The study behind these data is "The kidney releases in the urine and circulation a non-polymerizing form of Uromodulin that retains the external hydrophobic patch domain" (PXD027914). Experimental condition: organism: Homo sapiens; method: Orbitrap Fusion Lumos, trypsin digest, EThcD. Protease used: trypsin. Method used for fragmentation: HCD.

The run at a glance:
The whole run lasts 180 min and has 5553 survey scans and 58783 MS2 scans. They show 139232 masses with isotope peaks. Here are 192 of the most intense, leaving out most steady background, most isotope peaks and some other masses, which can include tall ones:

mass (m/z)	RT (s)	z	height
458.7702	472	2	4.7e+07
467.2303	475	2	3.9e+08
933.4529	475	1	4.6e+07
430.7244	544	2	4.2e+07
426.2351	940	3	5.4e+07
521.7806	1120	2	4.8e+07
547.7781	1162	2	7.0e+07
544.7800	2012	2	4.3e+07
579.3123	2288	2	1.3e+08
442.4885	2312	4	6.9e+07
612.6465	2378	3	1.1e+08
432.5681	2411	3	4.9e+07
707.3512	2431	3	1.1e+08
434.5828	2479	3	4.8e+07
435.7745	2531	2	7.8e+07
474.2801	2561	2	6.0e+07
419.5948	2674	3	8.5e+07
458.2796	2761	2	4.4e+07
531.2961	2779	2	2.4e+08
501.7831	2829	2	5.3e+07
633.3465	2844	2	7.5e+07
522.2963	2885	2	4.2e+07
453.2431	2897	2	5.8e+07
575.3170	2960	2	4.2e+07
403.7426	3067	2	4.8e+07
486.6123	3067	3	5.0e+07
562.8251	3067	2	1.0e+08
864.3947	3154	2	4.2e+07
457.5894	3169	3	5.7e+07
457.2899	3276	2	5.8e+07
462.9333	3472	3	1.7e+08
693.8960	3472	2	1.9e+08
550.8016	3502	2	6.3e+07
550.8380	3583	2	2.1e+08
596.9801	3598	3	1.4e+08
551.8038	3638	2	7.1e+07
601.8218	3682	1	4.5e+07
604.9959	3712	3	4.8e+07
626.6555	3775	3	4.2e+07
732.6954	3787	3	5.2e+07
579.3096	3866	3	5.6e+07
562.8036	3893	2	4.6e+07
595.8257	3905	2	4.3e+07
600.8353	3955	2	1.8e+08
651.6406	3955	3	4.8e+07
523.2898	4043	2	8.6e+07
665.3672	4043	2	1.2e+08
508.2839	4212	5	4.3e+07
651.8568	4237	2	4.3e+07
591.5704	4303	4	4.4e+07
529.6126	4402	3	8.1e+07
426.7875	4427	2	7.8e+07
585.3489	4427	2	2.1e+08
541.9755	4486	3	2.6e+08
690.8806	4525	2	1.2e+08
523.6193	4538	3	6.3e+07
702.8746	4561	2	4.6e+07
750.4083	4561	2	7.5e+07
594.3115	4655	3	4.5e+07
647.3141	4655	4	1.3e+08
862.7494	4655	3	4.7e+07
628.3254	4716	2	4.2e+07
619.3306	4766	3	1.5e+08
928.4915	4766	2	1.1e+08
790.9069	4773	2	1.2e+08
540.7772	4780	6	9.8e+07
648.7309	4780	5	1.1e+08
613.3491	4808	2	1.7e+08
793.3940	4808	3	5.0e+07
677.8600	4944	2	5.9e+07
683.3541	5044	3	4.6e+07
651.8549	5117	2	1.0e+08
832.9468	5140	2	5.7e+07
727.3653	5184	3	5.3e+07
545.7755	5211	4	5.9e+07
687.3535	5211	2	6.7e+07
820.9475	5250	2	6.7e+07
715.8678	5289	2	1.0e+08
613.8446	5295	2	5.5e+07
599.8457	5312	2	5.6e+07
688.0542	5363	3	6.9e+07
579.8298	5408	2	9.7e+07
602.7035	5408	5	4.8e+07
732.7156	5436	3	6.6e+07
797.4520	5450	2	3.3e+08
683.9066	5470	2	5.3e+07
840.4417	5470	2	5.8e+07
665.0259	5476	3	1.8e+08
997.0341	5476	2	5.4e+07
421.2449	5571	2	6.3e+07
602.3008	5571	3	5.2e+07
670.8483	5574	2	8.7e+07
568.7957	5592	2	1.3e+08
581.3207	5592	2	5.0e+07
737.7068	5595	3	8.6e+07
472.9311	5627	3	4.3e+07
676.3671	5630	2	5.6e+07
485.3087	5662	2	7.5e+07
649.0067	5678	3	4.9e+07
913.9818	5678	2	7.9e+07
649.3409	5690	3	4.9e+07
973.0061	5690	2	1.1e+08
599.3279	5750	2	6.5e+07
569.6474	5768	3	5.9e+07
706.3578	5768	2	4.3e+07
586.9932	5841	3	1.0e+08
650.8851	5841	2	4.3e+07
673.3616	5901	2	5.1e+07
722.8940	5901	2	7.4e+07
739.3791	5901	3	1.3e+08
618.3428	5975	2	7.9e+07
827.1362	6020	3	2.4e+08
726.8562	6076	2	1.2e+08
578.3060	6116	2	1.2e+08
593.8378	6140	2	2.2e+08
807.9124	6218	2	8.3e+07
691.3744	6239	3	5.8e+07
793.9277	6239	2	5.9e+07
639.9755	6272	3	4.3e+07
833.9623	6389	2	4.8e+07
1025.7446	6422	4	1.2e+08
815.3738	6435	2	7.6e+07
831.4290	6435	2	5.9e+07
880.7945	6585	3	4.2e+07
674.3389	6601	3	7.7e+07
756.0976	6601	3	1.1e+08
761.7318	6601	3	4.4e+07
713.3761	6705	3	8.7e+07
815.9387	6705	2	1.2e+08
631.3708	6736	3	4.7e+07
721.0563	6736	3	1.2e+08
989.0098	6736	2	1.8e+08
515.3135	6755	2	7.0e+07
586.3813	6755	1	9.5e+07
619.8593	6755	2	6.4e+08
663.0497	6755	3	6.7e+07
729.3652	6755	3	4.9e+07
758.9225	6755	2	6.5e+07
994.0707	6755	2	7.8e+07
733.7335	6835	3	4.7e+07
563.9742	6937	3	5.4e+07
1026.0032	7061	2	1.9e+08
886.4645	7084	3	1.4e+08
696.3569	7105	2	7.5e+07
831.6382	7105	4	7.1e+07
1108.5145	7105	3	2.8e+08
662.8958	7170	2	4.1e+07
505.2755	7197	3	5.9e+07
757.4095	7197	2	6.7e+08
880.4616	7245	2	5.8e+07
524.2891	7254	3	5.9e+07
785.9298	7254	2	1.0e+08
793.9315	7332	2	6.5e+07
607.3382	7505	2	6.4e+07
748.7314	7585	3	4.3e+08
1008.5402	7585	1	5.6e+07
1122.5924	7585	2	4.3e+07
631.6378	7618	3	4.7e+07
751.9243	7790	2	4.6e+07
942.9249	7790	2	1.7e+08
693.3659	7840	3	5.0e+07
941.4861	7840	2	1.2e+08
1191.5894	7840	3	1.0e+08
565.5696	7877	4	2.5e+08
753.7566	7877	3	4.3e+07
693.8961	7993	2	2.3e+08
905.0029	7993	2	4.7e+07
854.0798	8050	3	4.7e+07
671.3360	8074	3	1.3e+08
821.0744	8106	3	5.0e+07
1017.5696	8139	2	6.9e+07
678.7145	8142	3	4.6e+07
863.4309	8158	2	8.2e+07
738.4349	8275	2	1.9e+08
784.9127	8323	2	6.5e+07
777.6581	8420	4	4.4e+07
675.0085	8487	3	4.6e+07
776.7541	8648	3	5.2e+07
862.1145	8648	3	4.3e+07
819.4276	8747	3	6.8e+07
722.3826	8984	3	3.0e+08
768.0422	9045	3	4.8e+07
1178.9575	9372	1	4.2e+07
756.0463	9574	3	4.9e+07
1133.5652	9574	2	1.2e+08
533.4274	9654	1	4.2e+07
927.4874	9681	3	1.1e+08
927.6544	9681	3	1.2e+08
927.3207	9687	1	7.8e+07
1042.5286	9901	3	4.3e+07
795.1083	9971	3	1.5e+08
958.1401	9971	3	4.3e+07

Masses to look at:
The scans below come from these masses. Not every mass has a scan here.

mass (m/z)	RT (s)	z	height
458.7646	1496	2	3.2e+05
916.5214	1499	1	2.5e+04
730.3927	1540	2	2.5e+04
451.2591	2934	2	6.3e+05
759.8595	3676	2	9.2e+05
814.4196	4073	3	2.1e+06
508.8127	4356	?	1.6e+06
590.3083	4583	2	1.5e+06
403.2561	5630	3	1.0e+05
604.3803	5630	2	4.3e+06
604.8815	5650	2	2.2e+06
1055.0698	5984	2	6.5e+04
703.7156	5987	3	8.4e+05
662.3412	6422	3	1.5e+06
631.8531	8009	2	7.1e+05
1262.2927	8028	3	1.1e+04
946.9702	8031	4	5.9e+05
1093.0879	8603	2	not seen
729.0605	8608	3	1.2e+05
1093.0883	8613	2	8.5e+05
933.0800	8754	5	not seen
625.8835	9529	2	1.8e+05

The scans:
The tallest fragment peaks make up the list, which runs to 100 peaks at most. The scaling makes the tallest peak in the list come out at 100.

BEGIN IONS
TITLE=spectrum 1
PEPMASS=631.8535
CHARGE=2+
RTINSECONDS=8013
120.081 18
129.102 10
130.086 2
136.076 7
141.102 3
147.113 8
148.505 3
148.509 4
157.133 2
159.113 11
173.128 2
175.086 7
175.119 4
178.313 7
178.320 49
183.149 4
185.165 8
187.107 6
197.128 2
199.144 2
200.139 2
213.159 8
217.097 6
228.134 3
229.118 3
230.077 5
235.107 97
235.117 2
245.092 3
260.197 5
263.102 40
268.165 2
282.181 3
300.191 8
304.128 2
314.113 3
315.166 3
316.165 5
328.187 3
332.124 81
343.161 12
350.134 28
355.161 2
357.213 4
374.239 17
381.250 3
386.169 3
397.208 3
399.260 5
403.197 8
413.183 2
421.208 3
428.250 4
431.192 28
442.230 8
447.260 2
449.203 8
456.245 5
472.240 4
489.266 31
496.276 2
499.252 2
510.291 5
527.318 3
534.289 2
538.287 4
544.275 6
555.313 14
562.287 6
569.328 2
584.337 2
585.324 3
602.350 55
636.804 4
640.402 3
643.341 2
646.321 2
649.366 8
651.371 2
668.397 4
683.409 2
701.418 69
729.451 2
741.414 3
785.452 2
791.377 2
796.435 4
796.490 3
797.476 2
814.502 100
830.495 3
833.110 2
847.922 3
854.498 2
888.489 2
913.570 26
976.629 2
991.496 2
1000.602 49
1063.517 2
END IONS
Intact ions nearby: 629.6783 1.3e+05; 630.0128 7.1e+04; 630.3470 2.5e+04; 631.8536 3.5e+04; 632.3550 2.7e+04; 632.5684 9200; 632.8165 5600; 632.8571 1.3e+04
Explained peaks:
y1 147.11
y2 260.20
y3 374.24
y4 489.27
y5 602.35
y6 701.42
y7 814.50
y8 913.57
y9 1000.60
b2 263.10
b3 350.13
b4 449.20
b5 562.29
y1-18 129.10
y1-17 130.09
y3-17 357.21
y4-17 472.24
y5-18 584.34
y5-17 585.32
y6-18 683.41
y7-18 796.49
y7-17 797.48
b2-18 245.09
b3-18 332.12
b4-18 431.19
b5-18 544.28
b6-18 643.34
a2 235.11
a4 421.21
a5 534.29
internal SV-28 159.11
internal VL-28 185.17
internal SV 187.11
internal NI-28 200.14
internal VL 213.16
internal NI 228.13
internal LD 229.12
internal DN 230.08
internal SVL-18 282.18
internal SVL 300.19
internal VLD 328.19
internal LDN 343.16
internal SVLV 399.26
internal VLDN 442.23
internal FSVL 447.26
internal LDNI 456.25
immonium F 120.08
Match: DFSVLVLDNIK
Probability correct: 0.99

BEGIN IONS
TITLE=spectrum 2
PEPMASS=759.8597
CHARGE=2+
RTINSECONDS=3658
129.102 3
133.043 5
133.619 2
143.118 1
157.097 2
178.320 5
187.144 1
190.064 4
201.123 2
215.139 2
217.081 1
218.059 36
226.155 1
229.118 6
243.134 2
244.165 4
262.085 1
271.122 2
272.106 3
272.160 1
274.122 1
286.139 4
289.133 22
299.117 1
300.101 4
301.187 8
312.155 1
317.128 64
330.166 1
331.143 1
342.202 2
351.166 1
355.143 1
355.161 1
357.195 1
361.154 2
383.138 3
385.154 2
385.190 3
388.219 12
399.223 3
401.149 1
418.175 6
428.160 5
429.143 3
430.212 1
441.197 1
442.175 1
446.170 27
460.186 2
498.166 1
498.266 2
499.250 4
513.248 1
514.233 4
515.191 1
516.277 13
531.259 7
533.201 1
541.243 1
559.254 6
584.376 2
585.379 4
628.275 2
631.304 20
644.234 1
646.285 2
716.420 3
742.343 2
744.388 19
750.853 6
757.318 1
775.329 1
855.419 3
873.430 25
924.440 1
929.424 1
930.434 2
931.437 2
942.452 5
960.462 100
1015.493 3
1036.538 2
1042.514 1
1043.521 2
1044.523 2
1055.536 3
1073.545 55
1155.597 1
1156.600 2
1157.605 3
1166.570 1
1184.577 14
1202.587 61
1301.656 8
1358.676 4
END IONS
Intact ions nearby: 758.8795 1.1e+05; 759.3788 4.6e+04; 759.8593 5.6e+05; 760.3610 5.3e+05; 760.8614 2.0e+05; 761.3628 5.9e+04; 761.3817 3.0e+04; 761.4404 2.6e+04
Explained peaks:
y2 244.17
y3 301.19
y4 388.22
y5 516.28
y6 631.30
y7 744.39
y8 873.43
y9 960.46
y10 1073.55
y11 1202.59
y12 1301.66
y13 1358.68
b2 218.06
b3 317.13
b4 446.17
b5 559.25
b6 646.29
b7 775.33
y1-18 129.10
y2-18 226.16
y5-18 498.27
y5-17 499.25
y8-18 855.42
y9-18 942.45
y10-18 1055.54
y11-18 1184.58
b3-18 299.12
b4-18 428.16
b5-18 541.24
b6-18 628.28
b7-18 757.32
a1 133.04
a2 190.06
a3 289.13
a4 418.18
a5 531.26
precursor-18^2+ 750.85
internal GV 157.10
internal LS 201.12
internal EL-28 215.14
internal SE 217.08
internal VE 229.12
internal EL 243.13
internal GVE 286.14
internal ELS-18 312.16
internal ELS 330.17
internal VEL 342.20
internal GVEL 399.22
Match: C(+57.02)GVELSEIDQSGPK
Probability correct: 0.99

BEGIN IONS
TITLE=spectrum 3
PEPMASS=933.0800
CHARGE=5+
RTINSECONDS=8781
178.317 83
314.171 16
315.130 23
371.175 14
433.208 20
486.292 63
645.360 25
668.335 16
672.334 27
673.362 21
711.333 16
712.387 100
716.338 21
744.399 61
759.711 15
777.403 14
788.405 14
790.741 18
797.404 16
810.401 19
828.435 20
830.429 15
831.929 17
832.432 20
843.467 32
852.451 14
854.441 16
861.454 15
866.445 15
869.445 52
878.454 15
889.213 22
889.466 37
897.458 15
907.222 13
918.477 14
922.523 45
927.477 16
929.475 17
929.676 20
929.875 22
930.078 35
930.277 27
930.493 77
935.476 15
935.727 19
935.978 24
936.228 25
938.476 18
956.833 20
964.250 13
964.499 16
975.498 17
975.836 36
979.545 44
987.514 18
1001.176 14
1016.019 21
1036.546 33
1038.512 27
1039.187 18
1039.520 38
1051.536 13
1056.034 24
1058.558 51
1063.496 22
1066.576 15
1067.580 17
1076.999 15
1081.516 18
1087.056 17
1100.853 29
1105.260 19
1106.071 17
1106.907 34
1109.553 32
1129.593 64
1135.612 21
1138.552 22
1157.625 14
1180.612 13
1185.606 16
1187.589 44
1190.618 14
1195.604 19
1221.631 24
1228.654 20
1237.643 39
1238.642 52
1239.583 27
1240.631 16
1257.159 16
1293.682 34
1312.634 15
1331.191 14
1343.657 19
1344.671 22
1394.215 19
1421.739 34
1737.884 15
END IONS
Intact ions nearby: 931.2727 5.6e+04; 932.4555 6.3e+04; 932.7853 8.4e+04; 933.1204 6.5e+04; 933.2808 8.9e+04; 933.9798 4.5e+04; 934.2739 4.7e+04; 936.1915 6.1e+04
Explained peaks: -
Match: not identified
A peptide near this m/z would explain some peaks: LGFDLVGYGC(+57.02)TTC(+57.02)IGNSGPLPEPIEK, charge 3, m/z 932.12; its peaks: b4 433.21, y4 486.29, b6 645.36, y6 712.39, y8 922.52, y9 979.55, y10 1066.58, y12 1237.64

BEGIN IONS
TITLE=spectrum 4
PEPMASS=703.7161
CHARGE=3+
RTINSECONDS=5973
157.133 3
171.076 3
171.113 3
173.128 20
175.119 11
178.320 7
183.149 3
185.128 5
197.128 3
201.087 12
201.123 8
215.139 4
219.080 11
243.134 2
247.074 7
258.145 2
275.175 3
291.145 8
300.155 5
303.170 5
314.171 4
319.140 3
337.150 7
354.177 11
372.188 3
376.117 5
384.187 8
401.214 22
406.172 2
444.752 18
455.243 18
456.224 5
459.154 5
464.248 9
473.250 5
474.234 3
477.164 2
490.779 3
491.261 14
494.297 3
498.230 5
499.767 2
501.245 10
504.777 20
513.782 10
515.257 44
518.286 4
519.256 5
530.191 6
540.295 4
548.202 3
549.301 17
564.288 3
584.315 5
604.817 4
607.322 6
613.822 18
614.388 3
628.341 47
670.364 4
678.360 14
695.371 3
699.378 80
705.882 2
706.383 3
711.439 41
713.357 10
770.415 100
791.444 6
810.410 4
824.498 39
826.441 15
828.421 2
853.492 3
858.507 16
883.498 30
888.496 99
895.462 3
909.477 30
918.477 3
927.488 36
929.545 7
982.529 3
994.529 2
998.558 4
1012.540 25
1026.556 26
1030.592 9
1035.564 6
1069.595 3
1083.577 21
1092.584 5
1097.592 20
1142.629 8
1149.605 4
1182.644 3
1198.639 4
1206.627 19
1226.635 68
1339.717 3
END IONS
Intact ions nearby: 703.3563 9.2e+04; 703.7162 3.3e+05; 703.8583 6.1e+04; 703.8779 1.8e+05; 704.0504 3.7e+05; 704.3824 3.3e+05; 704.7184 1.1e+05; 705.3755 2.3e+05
Explained peaks:
y1 175.12
y3 401.21
y4 515.26
y5 628.34
y6 699.38
y7 770.42
y8 883.50
y9 1012.54
y10 1083.58
y11 1182.64
b5 584.32
b6 713.36
b7 826.44
b8 927.49
b8^2+ 464.25
b9 1026.56
b9^2+ 513.78
b10 1097.59
b10^2+ 549.30
b11 1226.64
b11^2+ 613.82
b12 1339.72
b12^2+ 670.36
b13^2+ 705.88
y3-17 384.19
y4-17 498.23
y9-18 994.53
b8-18 909.48
b8-18^2+ 455.24
b9-18^2+ 504.78
b10-18^2+ 540.30
b11-18^2+ 604.82
a9 998.56
a10 1069.60
a11 1198.64
internal IA-28 157.13
internal VA 171.11
internal IA 185.13
internal LT-18 197.13
internal AE 201.09
internal LT 215.14
internal EL 243.13
internal VAE 300.16
internal AEI 314.17
b13^2+ iso1 706.38
Match: VVRNDELTVAEIAALNPER
Probability correct: 0.99
Apparently also in the isolation window: SLGGGFPIAAM(+15.99)LTR, charge 2, m/z 703.88; its peaks: b2 201.12, b3 258.15, b5 372.19, b6 519.26, y5 607.32, y6 678.36, y7 791.44, y8 888.50, y9 1035.56, y10 1092.58, y11 1149.61, y12 1206.63

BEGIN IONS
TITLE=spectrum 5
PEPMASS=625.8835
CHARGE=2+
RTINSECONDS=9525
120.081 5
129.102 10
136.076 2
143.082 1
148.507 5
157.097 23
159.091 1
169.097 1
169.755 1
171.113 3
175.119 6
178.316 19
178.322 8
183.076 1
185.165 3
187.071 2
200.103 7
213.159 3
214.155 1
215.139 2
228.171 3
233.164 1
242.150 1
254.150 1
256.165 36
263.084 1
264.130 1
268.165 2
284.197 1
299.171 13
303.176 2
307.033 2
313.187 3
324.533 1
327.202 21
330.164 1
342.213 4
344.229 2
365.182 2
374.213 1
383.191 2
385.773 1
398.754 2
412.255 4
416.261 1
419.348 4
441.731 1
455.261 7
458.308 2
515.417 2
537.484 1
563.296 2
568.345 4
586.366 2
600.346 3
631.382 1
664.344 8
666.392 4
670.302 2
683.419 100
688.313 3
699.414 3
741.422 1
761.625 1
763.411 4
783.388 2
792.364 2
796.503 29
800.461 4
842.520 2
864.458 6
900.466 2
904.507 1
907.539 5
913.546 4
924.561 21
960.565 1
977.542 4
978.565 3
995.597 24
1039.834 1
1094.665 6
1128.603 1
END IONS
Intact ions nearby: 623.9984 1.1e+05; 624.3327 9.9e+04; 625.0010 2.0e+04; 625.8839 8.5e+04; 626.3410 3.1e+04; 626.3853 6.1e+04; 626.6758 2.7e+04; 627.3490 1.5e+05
Explained peaks:
y1 175.12
y2 303.18
y3 416.26
y5 586.37
y6 683.42
y6^2+ 342.21
y7 796.50
y7^2+ 398.75
y8 924.56
y9 995.60
y10 1094.67
b1 157.10
b2 256.17
b3 327.20
b4 455.26
b5 568.35
y6-17 666.39
y8-17 907.54
y9-17 978.57
a1 129.10
a2 228.17
internal VA 171.11
internal AQ 200.10
internal QL-28 214.16
internal QL 242.15
internal LPG 268.17
internal GLL 284.20
internal VAQ 299.17
internal AQL 313.19
internal VAQL 412.26
Match: (+43.01)-LVAQLPGLLQR
Probability correct: 0.85

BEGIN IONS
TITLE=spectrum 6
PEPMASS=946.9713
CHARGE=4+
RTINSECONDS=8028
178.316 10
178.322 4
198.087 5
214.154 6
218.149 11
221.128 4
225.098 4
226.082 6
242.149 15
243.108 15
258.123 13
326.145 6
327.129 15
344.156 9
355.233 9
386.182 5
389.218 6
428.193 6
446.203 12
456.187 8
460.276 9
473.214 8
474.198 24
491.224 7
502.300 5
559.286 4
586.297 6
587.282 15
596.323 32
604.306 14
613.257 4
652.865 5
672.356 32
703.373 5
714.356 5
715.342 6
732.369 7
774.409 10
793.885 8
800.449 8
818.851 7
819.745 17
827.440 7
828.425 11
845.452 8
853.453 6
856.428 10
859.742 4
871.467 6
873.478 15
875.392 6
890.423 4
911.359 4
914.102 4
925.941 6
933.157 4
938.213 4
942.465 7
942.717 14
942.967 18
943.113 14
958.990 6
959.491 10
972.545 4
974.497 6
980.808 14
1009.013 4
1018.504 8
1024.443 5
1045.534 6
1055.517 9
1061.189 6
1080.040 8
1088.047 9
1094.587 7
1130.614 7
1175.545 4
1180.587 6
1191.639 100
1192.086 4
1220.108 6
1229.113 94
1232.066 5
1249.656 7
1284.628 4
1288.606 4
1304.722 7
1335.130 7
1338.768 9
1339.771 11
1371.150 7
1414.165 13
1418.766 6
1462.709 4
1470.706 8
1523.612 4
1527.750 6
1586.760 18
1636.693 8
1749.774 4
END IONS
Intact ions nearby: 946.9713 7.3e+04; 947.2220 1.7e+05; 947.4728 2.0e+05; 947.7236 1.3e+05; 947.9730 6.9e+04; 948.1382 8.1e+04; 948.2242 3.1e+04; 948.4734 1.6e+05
Explained peaks:
y2 218.15
y4 460.28
y6 672.36
y7 800.45
y9 1094.59
y10 1191.64
y10^2+ 596.32
y11 1304.72
y11^2+ 652.87
y12 1418.77
y17^2+ 958.99
y20^2+ 1080.04
y22^2+ 1192.09
y25^2+ 1335.13
y25^3+ 890.42
y26^3+ 914.10
y27^2+ 1414.17
y27^3+ 943.11
y28^2+ 1470.71
y28^3+ 980.81
y29^3+ 1018.50
y30^3+ 1061.19
b2 243.11
b3 344.16
b4 491.22
b5 604.31
b6 732.37
b7 845.45
b2-18 225.10
b2-17 226.08
b3-18 326.15
b3-17 327.13
b4-18 473.21
b4-17 474.20
b5-18 586.30
b5-17 587.28
b6-18 714.36
b6-17 715.34
b7-18 827.44
b7-17 828.43
b18-18^2+ 925.94
b23-17^2+ 1175.55
b24-18^2+ 1232.07
b25-18^2+ 1288.61
precursor-18^4+ 942.47
precursor-17^4+ 942.72
internal IQ-28 214.15
internal IQ 242.15
internal IQI 355.23
internal FIQ 389.22
internal FIQI 502.30
internal PDTNAN 613.26
precursor-17^4+ iso1 942.97
y17^2+ iso1 959.49
Match: QNTFIQIISAGNDSHGANPDTNANLPFFKPDIEAK
Probability correct: 0.99

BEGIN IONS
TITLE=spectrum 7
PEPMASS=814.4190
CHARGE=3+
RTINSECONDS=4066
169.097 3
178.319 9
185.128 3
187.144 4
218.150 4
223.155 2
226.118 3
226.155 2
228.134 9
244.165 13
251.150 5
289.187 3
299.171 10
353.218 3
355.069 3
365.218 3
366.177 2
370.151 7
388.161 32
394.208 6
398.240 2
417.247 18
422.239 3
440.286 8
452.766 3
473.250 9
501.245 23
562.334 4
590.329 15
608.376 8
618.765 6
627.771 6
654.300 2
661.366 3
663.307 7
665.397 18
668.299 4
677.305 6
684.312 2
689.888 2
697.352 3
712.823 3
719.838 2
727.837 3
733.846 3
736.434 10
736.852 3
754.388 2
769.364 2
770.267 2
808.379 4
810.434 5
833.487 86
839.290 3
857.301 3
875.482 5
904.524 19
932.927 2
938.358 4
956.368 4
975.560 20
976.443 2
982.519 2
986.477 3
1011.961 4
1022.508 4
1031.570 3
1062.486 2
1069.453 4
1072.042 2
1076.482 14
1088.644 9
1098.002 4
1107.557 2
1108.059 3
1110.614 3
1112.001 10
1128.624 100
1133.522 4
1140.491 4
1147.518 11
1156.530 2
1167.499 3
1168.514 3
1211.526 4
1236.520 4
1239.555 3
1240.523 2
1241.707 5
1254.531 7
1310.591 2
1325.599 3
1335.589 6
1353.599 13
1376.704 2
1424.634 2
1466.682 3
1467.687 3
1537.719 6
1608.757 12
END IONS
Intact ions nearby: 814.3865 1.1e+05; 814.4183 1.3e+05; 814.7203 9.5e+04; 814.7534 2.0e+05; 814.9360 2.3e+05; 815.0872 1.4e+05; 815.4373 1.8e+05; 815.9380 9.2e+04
Explained peaks:
y2 244.17
y4 440.29
y6 608.38
y7 665.40
y8 736.43
y9 833.49
y9^2+ 417.25
y10 904.52
y10^2+ 452.77
y11 975.56
y12 1088.64
y22^2+ 1022.51
y23^2+ 1072.04
y24^2+ 1107.56
b2 228.13
b3 299.17
b4 398.24
b12 1167.50
b13 1254.53
b13^2+ 627.77
b14 1353.60
b14^2+ 677.31
b15 1466.68
b15^2+ 733.85
b16 1537.72
b16^2+ 769.36
b17 1608.76
y2-18 226.16
b13-18 1236.52
b13-18^2+ 618.77
b14-18 1335.59
b14-18^2+ 668.30
a14 1325.60
internal AP 169.10
internal LA 185.13
internal PAG 226.12
internal LAAP 353.22
internal PAPV 365.22
internal PAGPA 394.21
y24^2+ iso1 1108.06
b15 iso1 1467.69
Match: LNAVSSGNHGDDSVLAAPAGPAPVPK
Probability correct: 0.99
Apparently also in the isolation window: YSHIPGVGSVEAITAK, charge 2, m/z 814.94; its peaks: y2 218.15, b3 388.16, b4 501.25, b7 754.39, y9 875.48, y11 1031.57, y12 1128.62, y13 1241.71

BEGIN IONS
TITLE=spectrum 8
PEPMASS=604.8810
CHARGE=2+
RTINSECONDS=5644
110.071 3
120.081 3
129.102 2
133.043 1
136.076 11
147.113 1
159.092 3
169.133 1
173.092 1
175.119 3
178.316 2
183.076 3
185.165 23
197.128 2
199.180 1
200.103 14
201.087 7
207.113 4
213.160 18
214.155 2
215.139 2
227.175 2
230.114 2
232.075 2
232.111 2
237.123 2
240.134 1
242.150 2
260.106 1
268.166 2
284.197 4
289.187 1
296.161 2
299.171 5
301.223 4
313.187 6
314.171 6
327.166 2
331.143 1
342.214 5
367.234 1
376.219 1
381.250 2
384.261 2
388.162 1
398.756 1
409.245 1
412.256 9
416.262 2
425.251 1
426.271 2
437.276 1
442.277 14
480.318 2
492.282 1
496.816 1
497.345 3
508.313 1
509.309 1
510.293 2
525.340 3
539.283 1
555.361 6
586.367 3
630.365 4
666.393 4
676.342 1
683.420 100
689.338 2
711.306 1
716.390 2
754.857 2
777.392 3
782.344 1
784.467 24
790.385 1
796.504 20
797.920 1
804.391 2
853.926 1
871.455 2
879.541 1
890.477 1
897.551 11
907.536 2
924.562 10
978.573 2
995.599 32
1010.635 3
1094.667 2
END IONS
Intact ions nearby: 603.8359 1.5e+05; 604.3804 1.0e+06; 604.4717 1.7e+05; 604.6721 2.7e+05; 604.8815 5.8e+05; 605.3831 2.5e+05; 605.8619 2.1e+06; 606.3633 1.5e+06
Explained peaks:
y1 175.12
y3 416.26
y5 586.37
y6 683.42
y6^2+ 342.21
y7 796.50
y7^2+ 398.76
y8 924.56
y9 995.60
y10 1094.67
b2 213.16
b3 284.20
b4 412.26
b5 525.34
y6-17 666.39
y8-17 907.54
y9-17 978.57
b5-17 508.31
a2 185.17
a4 384.26
a5 497.35
internal LL-28 199.18
internal AQ 200.10
internal QL-28 214.16
internal LL 227.18
internal QL 242.15
internal LPG 268.17
internal VAQ 299.17
internal AQL 313.19
internal LPGL 381.25
internal PGLLQ 509.31
Match: LVAQLPGLLQR selected as M+1
Probability correct: 0.99

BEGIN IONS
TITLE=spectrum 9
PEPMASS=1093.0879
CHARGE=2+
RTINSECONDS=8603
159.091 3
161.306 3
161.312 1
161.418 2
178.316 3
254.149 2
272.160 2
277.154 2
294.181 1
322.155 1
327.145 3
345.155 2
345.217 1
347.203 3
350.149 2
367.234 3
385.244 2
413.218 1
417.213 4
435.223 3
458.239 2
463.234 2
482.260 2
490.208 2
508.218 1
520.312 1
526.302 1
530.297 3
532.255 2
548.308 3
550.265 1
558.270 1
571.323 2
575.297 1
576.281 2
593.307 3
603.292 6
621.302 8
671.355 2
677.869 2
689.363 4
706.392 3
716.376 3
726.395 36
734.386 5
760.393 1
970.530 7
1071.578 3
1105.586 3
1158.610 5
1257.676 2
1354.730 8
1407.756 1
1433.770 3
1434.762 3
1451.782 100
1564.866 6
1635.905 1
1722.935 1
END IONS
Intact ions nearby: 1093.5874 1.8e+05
Explained peaks:
y3 347.20
y6 689.36
y7 760.39
y9 970.53
y10 1071.58
y11 1158.61
y12 1257.68
y13 1354.73
y13^2+ 677.87
y14 1451.78
y14^2+ 726.40
y15 1564.87
y16 1635.91
y17 1722.94
b2 277.15
b3 463.23
b4 550.27
b5 621.30
b6 734.39
y14-18 1433.77
y14-17 1434.76
b4-18 532.26
b5-18 603.29
b6-18 716.38
b13-18 1407.76
a5 593.31
a6 706.39
internal SAL-18 254.15
internal SAL 272.16
internal PPV 294.18
internal YW-28 322.16
internal WSA-18 327.15
internal WSA 345.16
internal YW 350.15
internal WSAL 458.24
internal PPVST 482.26
internal YWSA 508.22
immonium W 159.09
Match: LYWSALPPVSTPLAQVDATR
Probability correct: 0.99

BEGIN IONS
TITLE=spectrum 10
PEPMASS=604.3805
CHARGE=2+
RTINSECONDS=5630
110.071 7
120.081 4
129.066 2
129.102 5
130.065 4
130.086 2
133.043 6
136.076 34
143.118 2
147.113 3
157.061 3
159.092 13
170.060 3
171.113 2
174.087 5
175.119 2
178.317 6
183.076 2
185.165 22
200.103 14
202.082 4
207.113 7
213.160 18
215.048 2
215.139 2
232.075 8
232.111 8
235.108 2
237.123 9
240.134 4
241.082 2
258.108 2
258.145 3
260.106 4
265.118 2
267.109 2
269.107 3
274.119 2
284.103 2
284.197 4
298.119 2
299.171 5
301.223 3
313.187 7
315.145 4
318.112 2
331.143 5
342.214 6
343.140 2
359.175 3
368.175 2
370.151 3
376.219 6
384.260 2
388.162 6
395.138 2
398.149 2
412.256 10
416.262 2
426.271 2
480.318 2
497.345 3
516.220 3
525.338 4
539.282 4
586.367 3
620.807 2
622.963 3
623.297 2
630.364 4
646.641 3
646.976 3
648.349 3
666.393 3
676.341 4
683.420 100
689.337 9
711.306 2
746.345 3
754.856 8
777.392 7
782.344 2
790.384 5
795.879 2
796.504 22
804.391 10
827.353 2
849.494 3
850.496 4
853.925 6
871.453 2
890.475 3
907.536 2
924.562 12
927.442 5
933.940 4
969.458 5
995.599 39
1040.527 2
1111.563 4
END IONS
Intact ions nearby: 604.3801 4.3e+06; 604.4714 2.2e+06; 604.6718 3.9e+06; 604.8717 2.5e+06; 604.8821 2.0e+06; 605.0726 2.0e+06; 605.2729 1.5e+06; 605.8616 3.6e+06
Against scan 5, the neutral mass is about 43.01 Da lighter. Shared peaks include scan 5's y1, y3, y5, y6, y6^2+, y7, y8 and y9. Moved by the same mass: scan 5's b2 to 213.16, b3 to 284.20, b4 to 412.26, b5 to 525.34.
Explained peaks:
y1 175.12
y3 416.26
y5 586.37
y6 683.42
y6^2+ 342.21
y7 796.50
y8 924.56
y9 995.60
b2 213.16
b3 284.20
b4 412.26
b5 525.34
y6-17 666.39
y8-17 907.54
a2 185.17
a4 384.26
a5 497.35
internal VA-28 143.12
internal VA 171.11
internal AQ 200.10
internal VAQ 299.17
internal AQL 313.19
Match: LVAQLPGLLQR
Probability correct: 0.99

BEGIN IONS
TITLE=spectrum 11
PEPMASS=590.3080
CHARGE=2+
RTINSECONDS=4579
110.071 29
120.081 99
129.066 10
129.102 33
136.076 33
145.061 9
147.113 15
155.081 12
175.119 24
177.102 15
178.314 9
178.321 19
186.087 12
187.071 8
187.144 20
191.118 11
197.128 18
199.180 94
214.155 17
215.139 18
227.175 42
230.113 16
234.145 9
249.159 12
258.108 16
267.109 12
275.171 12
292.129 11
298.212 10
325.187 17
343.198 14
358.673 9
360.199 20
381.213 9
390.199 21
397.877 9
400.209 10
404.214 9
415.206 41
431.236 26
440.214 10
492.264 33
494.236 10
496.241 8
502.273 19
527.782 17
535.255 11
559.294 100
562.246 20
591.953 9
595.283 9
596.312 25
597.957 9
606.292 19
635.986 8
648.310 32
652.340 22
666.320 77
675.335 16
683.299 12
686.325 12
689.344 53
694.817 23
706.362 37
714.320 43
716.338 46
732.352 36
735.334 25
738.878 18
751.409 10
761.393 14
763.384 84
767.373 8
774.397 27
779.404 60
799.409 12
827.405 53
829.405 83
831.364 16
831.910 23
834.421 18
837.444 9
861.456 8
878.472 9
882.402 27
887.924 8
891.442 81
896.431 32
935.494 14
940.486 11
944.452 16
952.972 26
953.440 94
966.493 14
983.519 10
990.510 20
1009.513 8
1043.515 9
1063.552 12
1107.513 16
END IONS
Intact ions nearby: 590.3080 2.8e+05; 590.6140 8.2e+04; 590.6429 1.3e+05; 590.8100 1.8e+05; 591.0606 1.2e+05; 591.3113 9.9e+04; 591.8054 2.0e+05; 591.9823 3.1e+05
Explained peaks:
y1 147.11
y3 275.17
y4 404.21
y5 535.26
y6 606.29
y7 735.33
y8 882.40
y9 953.44
b2 227.18
b3 298.21
y1-18 129.10
b9-18 944.45
a2 199.18
immonium F 120.08
Match: LIAFEAMEGAK
Probability correct: 0.99

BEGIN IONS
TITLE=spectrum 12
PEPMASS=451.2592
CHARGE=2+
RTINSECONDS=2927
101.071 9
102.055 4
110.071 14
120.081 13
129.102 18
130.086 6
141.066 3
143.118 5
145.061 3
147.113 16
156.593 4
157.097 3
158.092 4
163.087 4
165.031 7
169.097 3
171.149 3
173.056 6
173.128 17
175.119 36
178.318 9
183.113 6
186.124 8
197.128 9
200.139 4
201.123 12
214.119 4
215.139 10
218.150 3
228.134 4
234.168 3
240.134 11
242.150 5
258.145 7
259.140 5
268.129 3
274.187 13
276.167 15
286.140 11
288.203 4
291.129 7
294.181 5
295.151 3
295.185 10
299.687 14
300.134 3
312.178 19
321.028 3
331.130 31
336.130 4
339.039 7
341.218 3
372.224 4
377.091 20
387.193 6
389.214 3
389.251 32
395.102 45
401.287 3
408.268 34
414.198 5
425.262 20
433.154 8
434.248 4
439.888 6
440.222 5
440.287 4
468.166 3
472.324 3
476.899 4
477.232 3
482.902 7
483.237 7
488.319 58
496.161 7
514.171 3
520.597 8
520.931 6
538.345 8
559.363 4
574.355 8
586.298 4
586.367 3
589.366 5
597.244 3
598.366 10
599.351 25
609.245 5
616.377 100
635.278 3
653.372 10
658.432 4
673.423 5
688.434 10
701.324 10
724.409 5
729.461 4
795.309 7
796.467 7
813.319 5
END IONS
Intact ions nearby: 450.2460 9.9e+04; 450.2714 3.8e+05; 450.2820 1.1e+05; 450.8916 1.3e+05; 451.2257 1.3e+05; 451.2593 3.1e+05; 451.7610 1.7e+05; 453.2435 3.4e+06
Explained peaks:
y1 175.12
y2 276.17
y3 389.25
y4 488.32
y5 616.38
y6 729.46
b2 173.06
b3 286.14
b4 414.20
y1-17 158.09
y2-17 259.14
y3-17 372.22
y5-18 598.37
y5-17 599.35
y5-18^2+ 299.69
b3-18 268.13
a2 145.06
a3 258.15
internal LQV 341.22
immonium Q 101.07
Match: DGLQVLTR
Probability correct: 0.50
Runners-up: DGIQVLTR (prob. 0.50)
The I/L forms fit the peaks equally well.
Apparently also in the isolation window: KLTPPETNALIR, charge 3, m/z 451.60; its peaks: y2 288.20, y3 401.29, b4 440.29, y4 472.32, y5 586.37

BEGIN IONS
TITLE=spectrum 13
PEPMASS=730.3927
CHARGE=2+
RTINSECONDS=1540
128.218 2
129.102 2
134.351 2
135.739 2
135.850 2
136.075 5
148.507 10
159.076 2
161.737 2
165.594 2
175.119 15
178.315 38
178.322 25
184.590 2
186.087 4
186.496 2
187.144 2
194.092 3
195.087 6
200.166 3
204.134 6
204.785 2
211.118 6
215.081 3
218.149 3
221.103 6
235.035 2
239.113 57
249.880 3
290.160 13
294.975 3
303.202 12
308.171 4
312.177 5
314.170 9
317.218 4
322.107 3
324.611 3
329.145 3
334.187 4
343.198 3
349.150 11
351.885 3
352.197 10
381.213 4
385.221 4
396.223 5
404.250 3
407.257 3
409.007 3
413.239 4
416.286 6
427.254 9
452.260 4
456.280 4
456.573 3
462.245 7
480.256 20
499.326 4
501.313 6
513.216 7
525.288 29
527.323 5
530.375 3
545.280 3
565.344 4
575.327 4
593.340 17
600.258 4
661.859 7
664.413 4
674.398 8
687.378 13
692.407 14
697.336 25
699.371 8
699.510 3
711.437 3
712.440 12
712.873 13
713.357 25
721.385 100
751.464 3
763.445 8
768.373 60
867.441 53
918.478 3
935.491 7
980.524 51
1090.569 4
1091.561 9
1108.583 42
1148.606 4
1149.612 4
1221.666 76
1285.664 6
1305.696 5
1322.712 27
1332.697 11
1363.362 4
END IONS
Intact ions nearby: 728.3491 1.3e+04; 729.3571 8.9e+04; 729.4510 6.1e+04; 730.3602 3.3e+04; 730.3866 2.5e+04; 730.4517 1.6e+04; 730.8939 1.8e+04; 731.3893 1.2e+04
Explained peaks:
y1 175.12
y2 312.18
y4 525.29
y6 697.34
y7 768.37
y8 867.44
y9 980.52
y10 1108.58
y11 1221.67
y12 1322.71
y12^2+ 661.86
b2 239.11
b3 352.20
b4 480.26
b5 593.34
b6 692.41
b7 763.45
b9 935.49
b11 1148.61
b12 1285.66
y10-18 1090.57
y10-17 1091.56
y12-17 1305.70
b2-18 221.10
b3-18 334.19
b4-18 462.25
b5-18 575.33
b6-18 674.40
a2 211.12
a4 452.26
a5 565.34
a6 664.41
precursor-18^2+ 721.39
internal DNV 329.15
internal TLQ 343.20
internal TLQL 456.28
b11 iso1 1149.61
Match: HTLQLVAGDNVHR
Probability correct: 0.99

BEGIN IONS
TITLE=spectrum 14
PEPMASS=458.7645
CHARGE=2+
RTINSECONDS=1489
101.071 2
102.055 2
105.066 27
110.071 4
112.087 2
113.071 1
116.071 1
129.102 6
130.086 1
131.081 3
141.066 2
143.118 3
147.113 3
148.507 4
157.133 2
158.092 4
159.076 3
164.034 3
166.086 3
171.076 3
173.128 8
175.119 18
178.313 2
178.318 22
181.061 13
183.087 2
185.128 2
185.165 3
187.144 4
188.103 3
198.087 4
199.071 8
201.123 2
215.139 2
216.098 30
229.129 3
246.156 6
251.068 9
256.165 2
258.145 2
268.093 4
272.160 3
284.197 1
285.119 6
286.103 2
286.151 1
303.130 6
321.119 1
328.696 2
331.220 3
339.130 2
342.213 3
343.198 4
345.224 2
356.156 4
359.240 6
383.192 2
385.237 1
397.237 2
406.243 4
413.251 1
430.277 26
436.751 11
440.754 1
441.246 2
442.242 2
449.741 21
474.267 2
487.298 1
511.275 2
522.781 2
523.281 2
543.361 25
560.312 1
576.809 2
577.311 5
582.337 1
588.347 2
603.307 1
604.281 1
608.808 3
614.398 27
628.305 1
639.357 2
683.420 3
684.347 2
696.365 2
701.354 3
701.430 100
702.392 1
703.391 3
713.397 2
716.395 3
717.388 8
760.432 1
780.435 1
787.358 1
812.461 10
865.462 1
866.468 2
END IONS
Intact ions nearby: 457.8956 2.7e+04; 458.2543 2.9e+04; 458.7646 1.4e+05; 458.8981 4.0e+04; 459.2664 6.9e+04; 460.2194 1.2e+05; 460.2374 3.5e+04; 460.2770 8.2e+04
Explained peaks:
y1 175.12
y2 246.16
y3 359.24
y4 430.28
y5 543.36
y6 614.40
y7 701.43
b2 216.10
b3 303.13
y1-17 158.09
y2-17 229.13
y3-17 342.21
y4-17 413.25
y7-18 683.42
y8-17 812.46
y8-18^2+ 406.24
b2-18 198.09
b2-17 199.07
b3-18 285.12
b3-17 286.10
b4-18 356.16
a2 188.10
internal SA-28 131.08
internal SA-18 141.07
internal AL-28 157.13
internal SA 159.08
internal AL 185.13
internal ALA 256.17
internal SAL 272.16
internal SALA 343.20
immonium Q 101.07
immonium R-17 112.09
Match: SQSALAIAR
Probability correct: 0.99

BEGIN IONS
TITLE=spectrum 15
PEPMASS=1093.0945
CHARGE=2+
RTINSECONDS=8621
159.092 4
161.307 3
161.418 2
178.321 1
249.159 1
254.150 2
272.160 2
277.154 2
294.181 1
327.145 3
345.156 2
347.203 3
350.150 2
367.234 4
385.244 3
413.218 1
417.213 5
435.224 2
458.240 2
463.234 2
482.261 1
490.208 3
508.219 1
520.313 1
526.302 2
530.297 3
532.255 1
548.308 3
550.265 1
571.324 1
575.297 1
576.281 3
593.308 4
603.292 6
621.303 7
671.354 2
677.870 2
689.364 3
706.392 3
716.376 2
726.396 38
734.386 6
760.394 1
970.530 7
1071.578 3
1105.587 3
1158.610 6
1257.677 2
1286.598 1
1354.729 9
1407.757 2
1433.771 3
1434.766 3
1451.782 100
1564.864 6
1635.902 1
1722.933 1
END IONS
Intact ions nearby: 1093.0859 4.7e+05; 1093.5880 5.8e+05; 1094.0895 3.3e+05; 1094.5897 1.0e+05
Same precursor as scan 9 and at about the same time. Shared peaks include scan 9's y12, y13, y13^2+, y14, y14^2+, y15, y16 and y17.
Explained peaks:
y3 347.20
y6 689.36
y7 760.39
y9 970.53
y10 1071.58
y11 1158.61
y12 1257.68
y13 1354.73
y13^2+ 677.87
y14 1451.78
y14^2+ 726.40
y15 1564.86
y16 1635.90
y17 1722.93
b2 277.15
b3 463.23
b4 550.27
b5 621.30
b6 734.39
y14-18 1433.77
y14-17 1434.77
b4-18 532.26
b5-18 603.29
b6-18 716.38
b13-18 1407.76
a2 249.16
a5 593.31
a6 706.39
internal SAL-18 254.15
internal SAL 272.16
internal PPV 294.18
internal WSA-18 327.15
internal WSA 345.16
internal YW 350.15
internal WSAL 458.24
internal PPVST 482.26
internal YWSA 508.22
immonium W 159.09
Match: LYWSALPPVSTPLAQVDATR
Probability correct: 0.90

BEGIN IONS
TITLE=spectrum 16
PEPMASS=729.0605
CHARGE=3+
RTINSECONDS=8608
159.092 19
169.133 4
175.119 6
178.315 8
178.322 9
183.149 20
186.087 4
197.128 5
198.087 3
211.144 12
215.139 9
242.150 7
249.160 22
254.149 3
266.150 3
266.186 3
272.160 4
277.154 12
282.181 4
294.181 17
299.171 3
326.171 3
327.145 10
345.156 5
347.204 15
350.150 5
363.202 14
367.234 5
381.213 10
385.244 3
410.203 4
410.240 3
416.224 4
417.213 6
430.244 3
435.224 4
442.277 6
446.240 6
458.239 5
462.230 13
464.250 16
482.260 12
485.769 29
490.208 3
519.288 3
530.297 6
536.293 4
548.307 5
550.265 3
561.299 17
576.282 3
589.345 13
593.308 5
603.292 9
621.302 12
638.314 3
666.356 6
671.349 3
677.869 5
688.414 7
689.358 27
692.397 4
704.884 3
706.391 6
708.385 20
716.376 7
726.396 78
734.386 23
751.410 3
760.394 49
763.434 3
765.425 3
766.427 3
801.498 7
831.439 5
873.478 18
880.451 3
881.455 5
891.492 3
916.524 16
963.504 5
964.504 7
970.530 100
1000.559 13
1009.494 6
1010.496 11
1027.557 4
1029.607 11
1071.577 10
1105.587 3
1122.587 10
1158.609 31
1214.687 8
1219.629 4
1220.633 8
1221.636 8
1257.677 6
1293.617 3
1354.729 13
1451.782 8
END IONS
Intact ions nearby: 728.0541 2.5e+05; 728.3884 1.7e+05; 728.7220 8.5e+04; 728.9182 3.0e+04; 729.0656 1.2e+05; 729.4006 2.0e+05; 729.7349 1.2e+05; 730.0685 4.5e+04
The same neutral mass as scan 9, in a different charge state and at about the same time. Shared peaks include scan 9's y9, y10, y11, y12, y13, y13^2+, y14 and y14^2+.
Explained peaks:
y1 175.12
y3 347.20
y4 462.23
y5 561.30
y6 689.36
y7 760.39
y8 873.48
y9 970.53
y9^2+ 485.77
y10 1071.58
y10^2+ 536.29
y11 1158.61
y12 1257.68
y13 1354.73
y13^2+ 677.87
y14 1451.78
y14^2+ 726.40
b2 277.15
b4 550.27
b5 621.30
b6 734.39
b7 831.44
b9 1027.56
y6-18 671.35
b5-18 603.29
b6-18 716.38
a2 249.16
a5 593.31
a6 706.39
internal PV-28 169.13
internal LP-28 183.15
internal PV 197.13
internal LP 211.14
internal SAL-18 254.15
internal SAL 272.16
internal ALP 282.18
internal PPV 294.18
internal AQV 299.17
internal WSA-18 327.15
internal WSA 345.16
internal YW 350.15
internal PPVS 381.21
internal PLAQ 410.24
internal WSAL 458.24
internal PPVST 482.26
immonium W 159.09
Match: LYWSALPPVSTPLAQVDATR
Probability correct: 0.99

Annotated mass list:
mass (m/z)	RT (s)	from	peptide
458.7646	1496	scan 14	SQSALAIAR
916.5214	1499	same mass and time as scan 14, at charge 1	SQSALAIAR
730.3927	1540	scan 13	HTLQLVAGDNVHR
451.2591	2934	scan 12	DGLQVLTR (I or L uncertain)
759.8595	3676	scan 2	C(+57.02)GVELSEIDQSGPK
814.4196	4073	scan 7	LNAVSSGNHGDDSVLAAPAGPAPVPK
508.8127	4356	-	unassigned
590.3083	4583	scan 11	LIAFEAMEGAK
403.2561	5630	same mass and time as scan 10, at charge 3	LVAQLPGLLQR
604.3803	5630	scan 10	LVAQLPGLLQR
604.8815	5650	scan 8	LVAQLPGLLQR selected as M+1
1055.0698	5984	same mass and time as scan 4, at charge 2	VVRNDELTVAEIAALNPER
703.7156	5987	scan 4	VVRNDELTVAEIAALNPER
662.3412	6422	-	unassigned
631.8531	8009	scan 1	DFSVLVLDNIK
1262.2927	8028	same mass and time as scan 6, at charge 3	QNTFIQIISAGNDSHGANPDTNANLPFFKPDIEAK
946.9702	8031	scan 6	QNTFIQIISAGNDSHGANPDTNANLPFFKPDIEAK
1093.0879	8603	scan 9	LYWSALPPVSTPLAQVDATR
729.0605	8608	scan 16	LYWSALPPVSTPLAQVDATR
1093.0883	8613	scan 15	LYWSALPPVSTPLAQVDATR
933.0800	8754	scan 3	unassigned
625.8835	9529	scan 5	(+43.01)-LVAQLPGLLQR